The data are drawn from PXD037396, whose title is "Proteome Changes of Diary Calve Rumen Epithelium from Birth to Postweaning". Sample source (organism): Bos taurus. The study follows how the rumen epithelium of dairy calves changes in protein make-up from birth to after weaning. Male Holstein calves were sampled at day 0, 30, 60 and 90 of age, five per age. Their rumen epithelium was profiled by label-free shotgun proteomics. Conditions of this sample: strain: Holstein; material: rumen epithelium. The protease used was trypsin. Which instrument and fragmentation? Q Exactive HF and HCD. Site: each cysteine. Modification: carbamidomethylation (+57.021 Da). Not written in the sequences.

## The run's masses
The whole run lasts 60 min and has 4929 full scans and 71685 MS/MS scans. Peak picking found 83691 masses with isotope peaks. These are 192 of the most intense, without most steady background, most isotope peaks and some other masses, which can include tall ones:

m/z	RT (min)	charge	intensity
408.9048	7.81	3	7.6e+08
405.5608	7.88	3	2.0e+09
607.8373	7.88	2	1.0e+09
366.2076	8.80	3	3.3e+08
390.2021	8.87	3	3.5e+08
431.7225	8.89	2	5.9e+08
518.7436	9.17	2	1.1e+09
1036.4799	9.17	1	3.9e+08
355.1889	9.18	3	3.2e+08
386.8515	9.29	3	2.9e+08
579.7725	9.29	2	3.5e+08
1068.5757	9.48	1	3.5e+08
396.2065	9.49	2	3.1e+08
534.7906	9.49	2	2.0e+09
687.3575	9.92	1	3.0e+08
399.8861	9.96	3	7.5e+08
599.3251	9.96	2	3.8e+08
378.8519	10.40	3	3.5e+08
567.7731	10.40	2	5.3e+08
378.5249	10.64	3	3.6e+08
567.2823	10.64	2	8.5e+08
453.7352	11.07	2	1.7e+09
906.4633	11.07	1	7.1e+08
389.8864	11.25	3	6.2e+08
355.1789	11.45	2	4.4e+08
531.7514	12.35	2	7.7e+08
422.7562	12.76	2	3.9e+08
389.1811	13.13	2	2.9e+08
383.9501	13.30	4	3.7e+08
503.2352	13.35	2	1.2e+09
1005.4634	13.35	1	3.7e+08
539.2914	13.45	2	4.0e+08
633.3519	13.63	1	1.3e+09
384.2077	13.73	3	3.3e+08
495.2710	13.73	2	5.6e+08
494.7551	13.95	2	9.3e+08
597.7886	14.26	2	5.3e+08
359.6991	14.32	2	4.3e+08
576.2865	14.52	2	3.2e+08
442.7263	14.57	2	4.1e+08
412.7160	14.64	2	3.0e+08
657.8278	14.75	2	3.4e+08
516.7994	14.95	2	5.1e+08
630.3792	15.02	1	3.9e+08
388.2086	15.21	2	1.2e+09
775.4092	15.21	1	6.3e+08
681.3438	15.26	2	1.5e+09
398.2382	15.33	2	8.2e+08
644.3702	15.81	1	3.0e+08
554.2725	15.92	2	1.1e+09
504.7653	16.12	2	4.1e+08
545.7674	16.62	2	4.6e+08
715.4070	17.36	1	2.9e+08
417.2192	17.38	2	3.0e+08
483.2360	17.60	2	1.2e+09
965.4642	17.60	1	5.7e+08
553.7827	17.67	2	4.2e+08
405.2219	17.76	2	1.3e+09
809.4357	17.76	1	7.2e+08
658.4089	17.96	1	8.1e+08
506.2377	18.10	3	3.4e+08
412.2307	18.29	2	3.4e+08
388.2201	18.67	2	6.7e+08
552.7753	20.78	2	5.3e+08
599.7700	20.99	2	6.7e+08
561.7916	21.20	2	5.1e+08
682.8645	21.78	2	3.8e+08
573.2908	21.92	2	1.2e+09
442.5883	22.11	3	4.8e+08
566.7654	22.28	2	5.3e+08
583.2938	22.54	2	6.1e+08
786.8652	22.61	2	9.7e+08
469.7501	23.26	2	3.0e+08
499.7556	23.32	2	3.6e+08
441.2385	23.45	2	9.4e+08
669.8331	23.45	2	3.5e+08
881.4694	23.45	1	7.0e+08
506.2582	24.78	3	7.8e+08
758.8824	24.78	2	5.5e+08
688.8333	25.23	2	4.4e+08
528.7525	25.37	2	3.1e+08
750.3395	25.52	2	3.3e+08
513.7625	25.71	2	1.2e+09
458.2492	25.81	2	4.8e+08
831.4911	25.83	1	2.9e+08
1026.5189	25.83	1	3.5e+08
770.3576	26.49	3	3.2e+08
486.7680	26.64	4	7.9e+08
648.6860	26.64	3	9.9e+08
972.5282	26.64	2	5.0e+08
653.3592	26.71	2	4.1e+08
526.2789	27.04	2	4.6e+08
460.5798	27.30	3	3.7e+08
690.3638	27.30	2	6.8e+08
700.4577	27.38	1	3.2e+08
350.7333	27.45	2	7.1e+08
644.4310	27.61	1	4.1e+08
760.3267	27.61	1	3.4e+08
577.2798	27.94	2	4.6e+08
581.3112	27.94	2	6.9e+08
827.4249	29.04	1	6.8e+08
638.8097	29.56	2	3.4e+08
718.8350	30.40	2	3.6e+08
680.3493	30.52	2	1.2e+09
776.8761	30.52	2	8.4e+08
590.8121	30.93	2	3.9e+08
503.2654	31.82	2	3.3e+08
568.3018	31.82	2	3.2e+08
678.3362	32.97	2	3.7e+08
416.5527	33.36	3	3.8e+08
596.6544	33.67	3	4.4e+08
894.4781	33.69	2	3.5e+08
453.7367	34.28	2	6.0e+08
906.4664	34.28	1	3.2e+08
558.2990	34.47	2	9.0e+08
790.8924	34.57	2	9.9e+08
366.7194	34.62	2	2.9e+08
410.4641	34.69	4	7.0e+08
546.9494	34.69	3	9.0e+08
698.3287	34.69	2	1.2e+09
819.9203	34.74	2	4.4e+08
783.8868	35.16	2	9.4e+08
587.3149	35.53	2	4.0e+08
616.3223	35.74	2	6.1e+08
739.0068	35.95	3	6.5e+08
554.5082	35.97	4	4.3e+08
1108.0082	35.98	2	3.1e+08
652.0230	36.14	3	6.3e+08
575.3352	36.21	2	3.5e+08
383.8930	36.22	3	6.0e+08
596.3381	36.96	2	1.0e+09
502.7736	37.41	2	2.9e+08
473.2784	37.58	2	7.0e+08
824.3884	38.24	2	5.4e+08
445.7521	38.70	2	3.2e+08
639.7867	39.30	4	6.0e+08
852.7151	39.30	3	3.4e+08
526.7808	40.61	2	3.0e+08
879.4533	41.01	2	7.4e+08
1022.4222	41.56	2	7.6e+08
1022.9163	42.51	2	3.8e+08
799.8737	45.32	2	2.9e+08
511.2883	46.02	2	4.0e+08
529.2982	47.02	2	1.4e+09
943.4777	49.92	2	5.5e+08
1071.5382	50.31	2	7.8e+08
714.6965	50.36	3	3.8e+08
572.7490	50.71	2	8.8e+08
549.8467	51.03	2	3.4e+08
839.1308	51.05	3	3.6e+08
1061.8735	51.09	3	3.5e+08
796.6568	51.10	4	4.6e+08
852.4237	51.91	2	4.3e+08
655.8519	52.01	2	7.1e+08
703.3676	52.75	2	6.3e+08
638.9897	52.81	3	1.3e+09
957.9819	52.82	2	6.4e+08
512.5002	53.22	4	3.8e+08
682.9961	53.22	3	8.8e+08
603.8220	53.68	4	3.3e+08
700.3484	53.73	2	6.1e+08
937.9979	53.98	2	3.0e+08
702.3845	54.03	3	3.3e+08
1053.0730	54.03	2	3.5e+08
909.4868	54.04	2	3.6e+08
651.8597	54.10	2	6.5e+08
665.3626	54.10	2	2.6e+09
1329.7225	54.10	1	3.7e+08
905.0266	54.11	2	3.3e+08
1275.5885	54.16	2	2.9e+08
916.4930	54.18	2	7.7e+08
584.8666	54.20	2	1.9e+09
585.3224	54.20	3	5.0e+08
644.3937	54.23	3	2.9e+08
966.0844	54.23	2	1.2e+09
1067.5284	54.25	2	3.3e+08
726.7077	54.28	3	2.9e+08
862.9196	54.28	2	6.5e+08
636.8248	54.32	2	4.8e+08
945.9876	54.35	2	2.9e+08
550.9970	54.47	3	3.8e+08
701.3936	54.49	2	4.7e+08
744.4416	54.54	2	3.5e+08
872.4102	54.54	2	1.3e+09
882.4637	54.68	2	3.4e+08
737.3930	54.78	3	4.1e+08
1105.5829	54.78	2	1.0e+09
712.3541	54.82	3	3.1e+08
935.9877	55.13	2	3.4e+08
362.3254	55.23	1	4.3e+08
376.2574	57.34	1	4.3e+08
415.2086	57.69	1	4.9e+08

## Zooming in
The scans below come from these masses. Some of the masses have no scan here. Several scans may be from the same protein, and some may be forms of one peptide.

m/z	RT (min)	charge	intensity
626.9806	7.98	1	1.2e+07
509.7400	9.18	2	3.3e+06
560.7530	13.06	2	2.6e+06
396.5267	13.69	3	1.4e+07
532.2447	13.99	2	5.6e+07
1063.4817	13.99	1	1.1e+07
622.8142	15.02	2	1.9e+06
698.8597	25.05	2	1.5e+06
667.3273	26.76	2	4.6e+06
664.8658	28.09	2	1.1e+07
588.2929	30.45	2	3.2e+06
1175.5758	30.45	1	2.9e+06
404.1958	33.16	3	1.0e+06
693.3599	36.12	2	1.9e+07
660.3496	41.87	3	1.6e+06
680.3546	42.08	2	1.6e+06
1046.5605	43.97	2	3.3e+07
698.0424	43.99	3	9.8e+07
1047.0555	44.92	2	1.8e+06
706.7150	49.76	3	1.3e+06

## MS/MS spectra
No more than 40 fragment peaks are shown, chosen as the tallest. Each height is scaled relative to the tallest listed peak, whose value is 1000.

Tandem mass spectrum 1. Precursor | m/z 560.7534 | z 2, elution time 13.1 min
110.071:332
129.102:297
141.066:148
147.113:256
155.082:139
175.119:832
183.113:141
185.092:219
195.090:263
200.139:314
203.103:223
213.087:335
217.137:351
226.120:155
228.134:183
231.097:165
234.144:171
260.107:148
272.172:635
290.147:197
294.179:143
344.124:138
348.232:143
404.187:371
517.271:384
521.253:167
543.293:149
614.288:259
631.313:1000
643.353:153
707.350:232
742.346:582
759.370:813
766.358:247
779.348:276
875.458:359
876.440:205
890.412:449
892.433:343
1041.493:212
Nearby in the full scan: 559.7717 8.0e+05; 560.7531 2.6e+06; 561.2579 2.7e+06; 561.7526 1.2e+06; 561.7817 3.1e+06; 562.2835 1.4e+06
Rank 1: ETMQNLNDR
Probability: 99%
Alternative assignments: none close
Annotated peaks: 175.119 -> y1; 290.147 -> y2; 404.187 -> y3; 517.271 -> y4; 631.313 -> y5; 759.370 -> y6; 890.412 -> y7; 231.097 -> b2; 614.288 -> y5-NH3; 742.346 -> y6-NH3; 213.087 -> b2-H2O; 344.124 -> b3-H2O; 203.103 -> a2; 200.139 -> internal NL-CO; 228.134 -> internal NL; 260.107 -> internal MQ

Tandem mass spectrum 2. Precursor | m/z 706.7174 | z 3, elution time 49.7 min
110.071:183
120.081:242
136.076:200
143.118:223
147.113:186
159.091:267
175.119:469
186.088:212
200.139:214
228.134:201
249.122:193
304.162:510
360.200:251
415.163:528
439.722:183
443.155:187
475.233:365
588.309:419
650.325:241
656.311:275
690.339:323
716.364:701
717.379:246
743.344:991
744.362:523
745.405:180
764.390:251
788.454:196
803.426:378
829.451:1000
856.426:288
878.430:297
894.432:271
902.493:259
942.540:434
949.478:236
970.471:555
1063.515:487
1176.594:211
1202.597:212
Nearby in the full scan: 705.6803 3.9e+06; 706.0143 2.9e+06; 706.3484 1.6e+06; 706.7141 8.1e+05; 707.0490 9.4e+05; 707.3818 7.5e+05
Rank 1: [+26.0157]-IHTATVDNANLLLQIDNAR
Probability: 65%
Alternative assignments: none close
Annotated peaks: 175.119 -> y1; 360.200 -> y3; 475.233 -> y4; 588.309 -> y5; 716.364 -> y6; 829.451 -> y7; 942.540 -> y8; 764.390 -> b7; 878.430 -> b8; 439.722 -> b8^2+; 949.478 -> b9; 1063.515 -> b10; 1176.594 -> b11; 186.088 -> internal NA; 200.139 -> internal NL-CO; 228.134 -> internal NL; 110.071 -> immonium H

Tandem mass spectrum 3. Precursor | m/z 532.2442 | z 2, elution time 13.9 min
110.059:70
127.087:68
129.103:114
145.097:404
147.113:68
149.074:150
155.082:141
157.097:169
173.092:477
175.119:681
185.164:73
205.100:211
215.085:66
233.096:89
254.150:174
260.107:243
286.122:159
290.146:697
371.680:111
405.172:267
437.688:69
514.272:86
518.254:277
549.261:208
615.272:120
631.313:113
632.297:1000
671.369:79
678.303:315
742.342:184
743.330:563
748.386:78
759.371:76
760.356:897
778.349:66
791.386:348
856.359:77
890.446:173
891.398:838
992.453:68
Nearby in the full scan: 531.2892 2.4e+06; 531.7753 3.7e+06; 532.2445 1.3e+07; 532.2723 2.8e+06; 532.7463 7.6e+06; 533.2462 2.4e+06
Rank 1: ATMQNLN[+0.9840]DR
Probability: 99%
Alternative assignments: none close
Annotated peaks: 175.119 -> y1; 290.146 -> y2; 405.172 -> y3; 518.254 -> y4; 632.297 -> y5; 760.356 -> y6; 891.398 -> y7; 992.453 -> y8; 173.092 -> b2; 615.272 -> y5-NH3; 742.342 -> y6-H2O; 743.330 -> y6-NH3; 371.680 -> y6-H2O^2+; 437.688 -> y7-NH3^2+; 155.082 -> b2-H2O; 286.122 -> b3-H2O; 145.097 -> a2; 205.100 -> internal TM-CO; 215.085 -> internal TM-H2O; 233.096 -> internal TM; 260.107 -> internal MQ

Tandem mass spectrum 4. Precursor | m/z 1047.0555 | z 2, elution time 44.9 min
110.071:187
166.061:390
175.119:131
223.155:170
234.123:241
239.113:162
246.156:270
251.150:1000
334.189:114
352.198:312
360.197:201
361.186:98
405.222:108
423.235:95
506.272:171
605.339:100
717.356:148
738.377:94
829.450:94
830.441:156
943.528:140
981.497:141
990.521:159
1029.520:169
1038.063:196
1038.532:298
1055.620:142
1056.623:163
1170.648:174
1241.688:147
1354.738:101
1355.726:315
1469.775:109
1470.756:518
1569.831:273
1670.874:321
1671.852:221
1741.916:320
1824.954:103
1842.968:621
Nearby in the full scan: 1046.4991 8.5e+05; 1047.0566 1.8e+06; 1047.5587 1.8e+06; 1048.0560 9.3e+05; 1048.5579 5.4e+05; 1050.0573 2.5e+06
Rank 1: IHTATVDNANLLLQIDN[+0.9840]AR
Probability: 90%
Alternative assignments: IHTATVDNANLLLQ[+0.9840]IDNAR (prob. 10%)
Annotated peaks (best match): 175.119 -> y1; 246.156 -> y2; 361.186 -> y3; 717.356 -> y6; 830.441 -> y7; 943.528 -> y8; 1056.623 -> y9; 1170.648 -> y10; 1241.688 -> y11; 1355.726 -> y12; 1470.756 -> y13; 1569.831 -> y14; 1670.874 -> y15; 1741.916 -> y16; 1842.968 -> y17; 990.521 -> y18^2+; 251.150 -> b2; 352.198 -> b3; 423.235 -> b4; 738.377 -> b7; 1824.954 -> y17-H2O; 981.497 -> y18-H2O^2+; 334.189 -> b3-H2O; 405.222 -> b4-H2O; 506.272 -> b5-H2O; 605.339 -> b6-H2O; 223.155 -> a2; 1038.063 -> precursor-H2O^2+; 1038.532 -> precursor-NH3^2+; 239.113 -> internal HT; 110.071 -> immonium H

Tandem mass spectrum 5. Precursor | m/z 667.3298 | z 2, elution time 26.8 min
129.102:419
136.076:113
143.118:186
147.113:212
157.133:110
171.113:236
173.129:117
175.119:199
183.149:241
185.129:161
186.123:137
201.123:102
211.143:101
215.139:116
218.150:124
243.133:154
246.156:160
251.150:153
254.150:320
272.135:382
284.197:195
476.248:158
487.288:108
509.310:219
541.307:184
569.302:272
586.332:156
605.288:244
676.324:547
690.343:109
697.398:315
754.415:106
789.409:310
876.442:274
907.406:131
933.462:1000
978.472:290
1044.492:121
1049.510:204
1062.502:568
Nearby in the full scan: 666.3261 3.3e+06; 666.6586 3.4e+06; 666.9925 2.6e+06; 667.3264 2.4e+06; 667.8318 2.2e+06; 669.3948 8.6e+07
Rank 1: ASLEGSLAETEAR
Probability: 99%
Alternative assignments: none close
Annotated peaks: 175.119 -> y1; 246.156 -> y2; 476.248 -> y4; 605.288 -> y5; 676.324 -> y6; 789.409 -> y7; 876.442 -> y8; 933.462 -> y9; 1062.502 -> y10; 1044.492 -> y10-H2O; 254.150 -> b3-H2O; 157.133 -> internal LA-CO; 173.129 -> internal SL-CO; 185.129 -> internal LA; 201.123 -> internal SL; 215.139 -> internal LE-CO; 243.133 -> internal LE

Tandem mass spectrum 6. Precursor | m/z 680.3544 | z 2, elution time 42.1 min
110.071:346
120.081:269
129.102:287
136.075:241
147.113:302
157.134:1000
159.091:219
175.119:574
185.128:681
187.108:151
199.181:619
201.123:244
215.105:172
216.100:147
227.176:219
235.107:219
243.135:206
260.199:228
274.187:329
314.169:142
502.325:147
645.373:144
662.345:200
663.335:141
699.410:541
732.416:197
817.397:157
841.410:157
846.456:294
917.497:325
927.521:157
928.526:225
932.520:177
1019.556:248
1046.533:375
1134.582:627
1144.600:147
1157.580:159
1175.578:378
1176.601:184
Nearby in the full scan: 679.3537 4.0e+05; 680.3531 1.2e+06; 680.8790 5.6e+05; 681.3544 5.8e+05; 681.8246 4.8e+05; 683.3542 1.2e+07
Rank 1: ALEEANTELELK
Probability: 99%
Alternative assignments: none close
Annotated peaks: 147.113 -> y1; 260.199 -> y2; 502.325 -> y4; 732.416 -> y6; 846.456 -> y7; 917.497 -> y8; 1046.533 -> y9; 1175.578 -> y10; 185.128 -> b2; 314.169 -> b3; 129.102 -> y1-H2O; 1157.580 -> y10-H2O; 157.134 -> a2

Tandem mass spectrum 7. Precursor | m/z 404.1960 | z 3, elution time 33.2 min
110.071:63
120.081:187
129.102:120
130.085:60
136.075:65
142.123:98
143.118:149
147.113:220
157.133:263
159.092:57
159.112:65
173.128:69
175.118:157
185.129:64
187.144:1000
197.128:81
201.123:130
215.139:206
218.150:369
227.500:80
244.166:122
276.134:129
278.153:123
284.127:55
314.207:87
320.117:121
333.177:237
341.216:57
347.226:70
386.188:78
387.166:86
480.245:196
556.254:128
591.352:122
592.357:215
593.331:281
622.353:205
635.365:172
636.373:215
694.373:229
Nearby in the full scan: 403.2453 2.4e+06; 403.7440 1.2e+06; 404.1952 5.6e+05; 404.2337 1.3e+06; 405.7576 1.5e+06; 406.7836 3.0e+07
Rank 1: VSVEADINGLR with a calcium ion in place of two protons (+37.947 Da) (unlocalised)
Probability: 35%
Alternative assignments: none close
Annotated peaks: 175.118 -> y1; 556.254 -> y10^2+; 159.112 -> a2

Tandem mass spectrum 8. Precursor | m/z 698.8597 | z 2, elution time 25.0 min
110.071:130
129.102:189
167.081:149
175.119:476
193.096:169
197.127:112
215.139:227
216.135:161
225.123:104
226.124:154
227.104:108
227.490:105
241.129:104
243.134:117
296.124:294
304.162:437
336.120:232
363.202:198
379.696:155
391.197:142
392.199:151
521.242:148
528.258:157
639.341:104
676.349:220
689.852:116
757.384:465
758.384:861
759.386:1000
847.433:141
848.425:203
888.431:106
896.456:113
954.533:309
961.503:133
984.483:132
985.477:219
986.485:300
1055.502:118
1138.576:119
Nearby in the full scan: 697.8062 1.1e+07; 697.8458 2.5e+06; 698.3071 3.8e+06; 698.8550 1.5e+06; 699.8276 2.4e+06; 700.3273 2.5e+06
Rank 1: TRLEQEISTYR via the M+1 peak
Probability: 70%
Alternative assignments: none close
Annotated peaks: 175.119 -> y1; 639.341 -> y5; 896.456 -> y7; 1138.576 -> y9; 757.384 -> b6; 241.129 -> b2-NH3; 689.852 -> precursor-NH3^2+; 758.384 -> b6 isotope

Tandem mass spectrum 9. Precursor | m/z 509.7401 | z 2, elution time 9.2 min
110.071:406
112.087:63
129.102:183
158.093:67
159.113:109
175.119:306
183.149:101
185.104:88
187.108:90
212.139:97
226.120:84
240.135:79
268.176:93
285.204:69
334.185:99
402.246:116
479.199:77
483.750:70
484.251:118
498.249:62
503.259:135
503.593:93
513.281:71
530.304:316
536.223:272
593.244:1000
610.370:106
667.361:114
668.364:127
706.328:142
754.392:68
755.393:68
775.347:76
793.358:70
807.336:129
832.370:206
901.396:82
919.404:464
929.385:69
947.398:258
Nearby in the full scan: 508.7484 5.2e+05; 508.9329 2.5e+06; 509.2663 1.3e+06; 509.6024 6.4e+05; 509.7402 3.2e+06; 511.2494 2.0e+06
Rank 1: VSGS[-18.0106]LGGGSCR
Probability: 85%
Alternative assignments: none close
Annotated peaks: 175.119 -> y1; 479.199 -> y4; 536.223 -> y5; 593.244 -> y6; 706.328 -> y7; 775.347 -> y8; 832.370 -> y9; 919.404 -> y10; 187.108 -> b2; 158.093 -> y1-NH3; 901.396 -> y10-H2O; 226.120 -> b3-H2O; 159.113 -> a2; 240.135 -> internal GS[-18.0106]L; 112.087 -> immonium R-NH3

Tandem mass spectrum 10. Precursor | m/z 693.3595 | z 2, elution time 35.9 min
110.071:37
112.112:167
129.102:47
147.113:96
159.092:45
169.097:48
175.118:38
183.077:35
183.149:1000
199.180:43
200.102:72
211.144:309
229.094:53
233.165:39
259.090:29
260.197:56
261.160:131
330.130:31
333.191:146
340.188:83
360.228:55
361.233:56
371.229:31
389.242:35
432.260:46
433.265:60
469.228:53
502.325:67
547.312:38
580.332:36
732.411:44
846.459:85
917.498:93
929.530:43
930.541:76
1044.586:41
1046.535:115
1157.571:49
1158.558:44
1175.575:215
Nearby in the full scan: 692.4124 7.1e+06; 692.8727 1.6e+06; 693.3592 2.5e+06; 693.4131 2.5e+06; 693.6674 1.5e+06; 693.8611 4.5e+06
Against scan 6, this peptide measures about 26.01 Da heavier. Shared peaks include scan 6's y1, y2, y4, y6, y7, y8, y9 and y10. Moved by the same mass: that scan's b2 to 211.144, b3 to 340.188.
Rank 1: [+26.0157]-ALEEANTELELK
Probability: 75%
Alternative assignments: none close
Annotated peaks: 147.113 -> y1; 260.197 -> y2; 389.242 -> y3; 502.325 -> y4; 732.411 -> y6; 846.459 -> y7; 917.498 -> y8; 1046.535 -> y9; 1175.575 -> y10; 211.144 -> b2; 340.188 -> b3; 469.228 -> b4; 129.102 -> y1-H2O; 371.229 -> y3-H2O; 1157.571 -> y10-H2O; 1158.558 -> y10-NH3; 183.149 -> a2; 259.090 -> internal EE; 330.130 -> internal EEA

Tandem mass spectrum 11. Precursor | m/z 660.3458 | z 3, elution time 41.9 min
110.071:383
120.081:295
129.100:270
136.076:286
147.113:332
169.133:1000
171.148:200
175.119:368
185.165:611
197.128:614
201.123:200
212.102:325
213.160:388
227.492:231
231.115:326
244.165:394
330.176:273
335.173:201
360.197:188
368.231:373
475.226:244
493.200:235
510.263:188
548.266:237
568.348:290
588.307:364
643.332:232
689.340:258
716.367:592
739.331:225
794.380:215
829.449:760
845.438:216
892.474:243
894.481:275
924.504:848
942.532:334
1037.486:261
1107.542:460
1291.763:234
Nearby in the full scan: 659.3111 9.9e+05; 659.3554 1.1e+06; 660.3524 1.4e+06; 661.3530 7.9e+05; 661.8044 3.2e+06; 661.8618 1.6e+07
Relative to scan 4, this peptide measures about 114.08 Da lighter. Shared peaks include that scan's y1. Shifted by that mass: scan 4's y7 to 716.367 (y6 here), y8 to 829.449 (y7 here), y9 to 942.532 (y8 here).
Rank 1: HTATVDNANLLLQIDNAR
Probability: 99%
Alternative assignments: none close
Annotated peaks: 175.119 -> y1; 360.197 -> y3; 475.226 -> y4; 588.307 -> y5; 716.367 -> y6; 829.449 -> y7; 942.532 -> y8; 510.263 -> b5; 739.331 -> b7; 1037.486 -> b10; 110.071 -> immonium H

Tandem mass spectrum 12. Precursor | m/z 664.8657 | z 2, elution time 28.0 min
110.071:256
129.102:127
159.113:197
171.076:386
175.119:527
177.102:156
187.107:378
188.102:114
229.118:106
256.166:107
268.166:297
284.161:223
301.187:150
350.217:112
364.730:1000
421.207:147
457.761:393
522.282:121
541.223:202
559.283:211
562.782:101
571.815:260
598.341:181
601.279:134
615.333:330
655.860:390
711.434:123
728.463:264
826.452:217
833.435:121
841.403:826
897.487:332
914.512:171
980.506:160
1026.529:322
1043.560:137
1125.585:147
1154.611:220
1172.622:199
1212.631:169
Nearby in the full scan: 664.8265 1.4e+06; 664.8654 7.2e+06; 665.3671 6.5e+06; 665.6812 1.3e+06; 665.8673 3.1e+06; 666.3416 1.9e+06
Rank 1: VSVEADINGLRR
Probability: 99%
Alternative assignments: none close
Annotated peaks: 175.119 -> y1; 364.730 -> y6^2+; 914.512 -> y8; 457.761 -> y8^2+; 1043.560 -> y9; 522.282 -> y9^2+; 571.815 -> y10^2+; 615.333 -> y11^2+; 187.107 -> b2; 601.279 -> b6; 1154.611 -> b11; 598.341 -> y5-NH3; 711.434 -> y6-NH3; 826.452 -> y7-NH3; 897.487 -> y8-NH3; 1026.529 -> y9-NH3; 1125.585 -> y10-NH3; 1212.631 -> y11-NH3; 268.166 -> b3-H2O; 980.506 -> b10-H2O; 159.113 -> a2; 655.860 -> precursor-H2O^2+; 229.118 -> internal VE

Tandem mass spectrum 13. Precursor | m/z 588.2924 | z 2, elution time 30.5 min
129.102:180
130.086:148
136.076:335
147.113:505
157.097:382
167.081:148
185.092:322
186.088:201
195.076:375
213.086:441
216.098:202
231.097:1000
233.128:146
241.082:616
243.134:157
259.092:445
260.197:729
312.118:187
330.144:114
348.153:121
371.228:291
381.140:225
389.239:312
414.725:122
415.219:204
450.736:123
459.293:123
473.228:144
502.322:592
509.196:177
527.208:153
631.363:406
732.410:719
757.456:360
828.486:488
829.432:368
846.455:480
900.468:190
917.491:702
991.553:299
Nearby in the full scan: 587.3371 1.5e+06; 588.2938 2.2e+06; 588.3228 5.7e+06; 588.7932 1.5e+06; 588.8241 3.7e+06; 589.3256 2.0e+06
Against scan 6, this peptide measures about 184.12 Da lighter. The peaks in common include that scan's y1, y2, y4, y6, y7 and y8.
Rank 1: EEANTELELK
Probability: 99%
Alternative assignments: none close
Annotated peaks: 147.113 -> y1; 260.197 -> y2; 389.239 -> y3; 502.322 -> y4; 631.363 -> y5; 732.410 -> y6; 846.455 -> y7; 917.491 -> y8; 259.092 -> b2; 129.102 -> y1-H2O; 130.086 -> y1-NH3; 371.228 -> y3-H2O; 829.432 -> y7-NH3; 414.725 -> y7-H2O^2+; 415.219 -> y7-NH3^2+; 900.468 -> y8-NH3; 450.736 -> y8-NH3^2+; 241.082 -> b2-H2O; 312.118 -> b3-H2O; 527.208 -> b5-H2O; 231.097 -> a2; 186.088 -> internal AN; 216.098 -> internal NT; 243.134 -> internal EL

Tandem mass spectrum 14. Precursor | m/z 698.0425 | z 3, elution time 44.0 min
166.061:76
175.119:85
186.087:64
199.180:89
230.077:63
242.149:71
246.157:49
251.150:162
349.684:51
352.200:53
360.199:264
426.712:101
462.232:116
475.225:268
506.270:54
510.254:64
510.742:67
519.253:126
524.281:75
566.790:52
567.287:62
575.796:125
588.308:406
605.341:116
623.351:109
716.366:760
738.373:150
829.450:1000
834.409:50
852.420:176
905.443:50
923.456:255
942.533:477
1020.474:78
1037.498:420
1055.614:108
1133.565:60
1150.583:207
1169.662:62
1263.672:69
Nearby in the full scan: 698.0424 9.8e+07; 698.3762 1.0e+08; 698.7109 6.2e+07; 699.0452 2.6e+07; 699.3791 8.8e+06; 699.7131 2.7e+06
Against scan 4, this peptide measures about 0.99 Da lighter. Recurring here: that scan's b2, b3, b7, y1 and y2. Moved by the same mass: that scan's y3 to 360.199, y6 to 716.366, y7 to 829.450, y8 to 942.533, y9 to 1055.614.
Rank 1: IHTATVDNANLLLQIDNAR
Probability: 99%
Alternative assignments: none close
Annotated peaks: 175.119 -> y1; 246.157 -> y2; 360.199 -> y3; 475.225 -> y4; 588.308 -> y5; 716.366 -> y6; 829.450 -> y7; 942.533 -> y8; 1055.614 -> y9; 1169.662 -> y10; 251.150 -> b2; 352.200 -> b3; 524.281 -> b5; 623.351 -> b6; 738.373 -> b7; 852.420 -> b8; 426.712 -> b8^2+; 923.456 -> b9; 462.232 -> b9^2+; 1037.498 -> b10; 519.253 -> b10^2+; 1150.583 -> b11; 575.796 -> b11^2+; 1263.672 -> b12; 349.684 -> y6-H2O^2+; 506.270 -> b5-H2O; 605.341 -> b6-H2O; 834.409 -> b8-H2O; 905.443 -> b9-H2O; 1020.474 -> b10-NH3; 510.742 -> b10-NH3^2+; 1133.565 -> b11-NH3; 566.790 -> b11-H2O^2+; 567.287 -> b11-NH3^2+; 186.087 -> internal NA; 230.077 -> internal DN; 242.149 -> internal LQ

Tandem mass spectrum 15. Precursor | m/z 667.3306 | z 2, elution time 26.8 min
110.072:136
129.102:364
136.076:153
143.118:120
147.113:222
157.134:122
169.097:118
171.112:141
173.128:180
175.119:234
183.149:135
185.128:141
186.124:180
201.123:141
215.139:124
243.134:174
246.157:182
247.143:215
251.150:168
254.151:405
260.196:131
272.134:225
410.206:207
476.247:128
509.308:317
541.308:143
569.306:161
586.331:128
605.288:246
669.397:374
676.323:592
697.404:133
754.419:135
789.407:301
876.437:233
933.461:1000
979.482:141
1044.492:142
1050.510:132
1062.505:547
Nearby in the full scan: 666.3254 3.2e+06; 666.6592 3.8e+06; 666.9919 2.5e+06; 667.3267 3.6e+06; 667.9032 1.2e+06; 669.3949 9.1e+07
Same precursor as scan 5 and at about the same time. Recurring here: scan 5's y2, y4, y5, y6, y7, y8, y9 and y10.
Rank 1: ASLEGSLAETEAR
Probability: 99%
Alternative assignments: none close
Annotated peaks: 175.119 -> y1; 246.157 -> y2; 476.247 -> y4; 605.288 -> y5; 676.323 -> y6; 789.407 -> y7; 876.437 -> y8; 933.461 -> y9; 1062.505 -> y10; 1044.492 -> y10-H2O; 254.151 -> b3-H2O; 157.134 -> internal LA-CO; 173.128 -> internal SL-CO; 185.128 -> internal LA; 201.123 -> internal SL; 215.139 -> internal LE-CO; 243.134 -> internal LE

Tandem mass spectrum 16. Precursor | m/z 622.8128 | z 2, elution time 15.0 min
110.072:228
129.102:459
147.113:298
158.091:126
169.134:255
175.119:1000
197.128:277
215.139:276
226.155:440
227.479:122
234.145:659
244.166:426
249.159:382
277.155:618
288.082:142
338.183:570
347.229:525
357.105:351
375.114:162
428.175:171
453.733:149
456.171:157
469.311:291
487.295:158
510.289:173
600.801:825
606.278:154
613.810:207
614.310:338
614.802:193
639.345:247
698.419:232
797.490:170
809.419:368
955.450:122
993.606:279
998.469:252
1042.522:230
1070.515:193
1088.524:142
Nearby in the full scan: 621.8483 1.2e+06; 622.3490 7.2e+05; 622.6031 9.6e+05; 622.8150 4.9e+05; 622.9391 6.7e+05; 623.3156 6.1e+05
Rank 1: unidentified

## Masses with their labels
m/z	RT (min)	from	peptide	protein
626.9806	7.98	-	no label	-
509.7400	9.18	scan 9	VSGS[-18.0106]LGGGSCR	KRT17 (or a close relative)
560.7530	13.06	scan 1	ETMQNLNDR	a variant or close relative of KRT17
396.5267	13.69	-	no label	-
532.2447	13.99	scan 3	ATMQNLN[+0.9840]DR	KRT17 (or a close relative)
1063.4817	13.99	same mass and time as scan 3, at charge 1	ATMQNLN[+0.9840]DR	KRT17 (or a close relative)
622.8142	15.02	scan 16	no label	-
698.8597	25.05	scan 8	TRLEQEISTYR via the M+1 peak (uncertain)	a variant or close relative of KRT17, if the peptide is right
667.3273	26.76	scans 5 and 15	ASLEGSLAETEAR	a variant or close relative of KRT17
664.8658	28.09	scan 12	VSVEADINGLRR	KRT17 (or a close relative)
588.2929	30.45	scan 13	EEANTELELK	KRT17 (or a close relative)
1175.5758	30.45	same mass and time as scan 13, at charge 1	EEANTELELK	KRT17 (or a close relative)
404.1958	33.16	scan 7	VSVEADINGLR and a calcium ion in place of two protons (+37.947 Da), position not fixed by the fragments (only a guess)	KRT17 (or a close relative), if the peptide is right
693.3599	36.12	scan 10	[+26.0157]-ALEEANTELELK (uncertain)	KRT17 (or a close relative), if the peptide is right
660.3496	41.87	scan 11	HTATVDNANLLLQIDNAR	KRT17 (or a close relative)
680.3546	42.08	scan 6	ALEEANTELELK	KRT17 (or a close relative)
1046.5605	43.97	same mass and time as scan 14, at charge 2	IHTATVDNANLLLQIDNAR	KRT17 (or a close relative)
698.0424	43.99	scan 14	IHTATVDNANLLLQIDNAR	KRT17 (or a close relative)
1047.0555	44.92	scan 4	IHTATVDNANLLLQIDN[+0.9840]AR (site uncertain)	KRT17 (or a close relative)
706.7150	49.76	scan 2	[+26.0157]-IHTATVDNANLLLQIDNAR (uncertain)	KRT17 (or a close relative), if the peptide is right

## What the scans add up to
- Scans 1, 3, 4, 5, 6, 9, 11, 12, 13, 14 and 15: 9 peptides of Keratin, type I cytoskeletal 17 (KRT17, A1L595) or of its close relatives. Scans 2, 7, 8 and 10 may belong here too.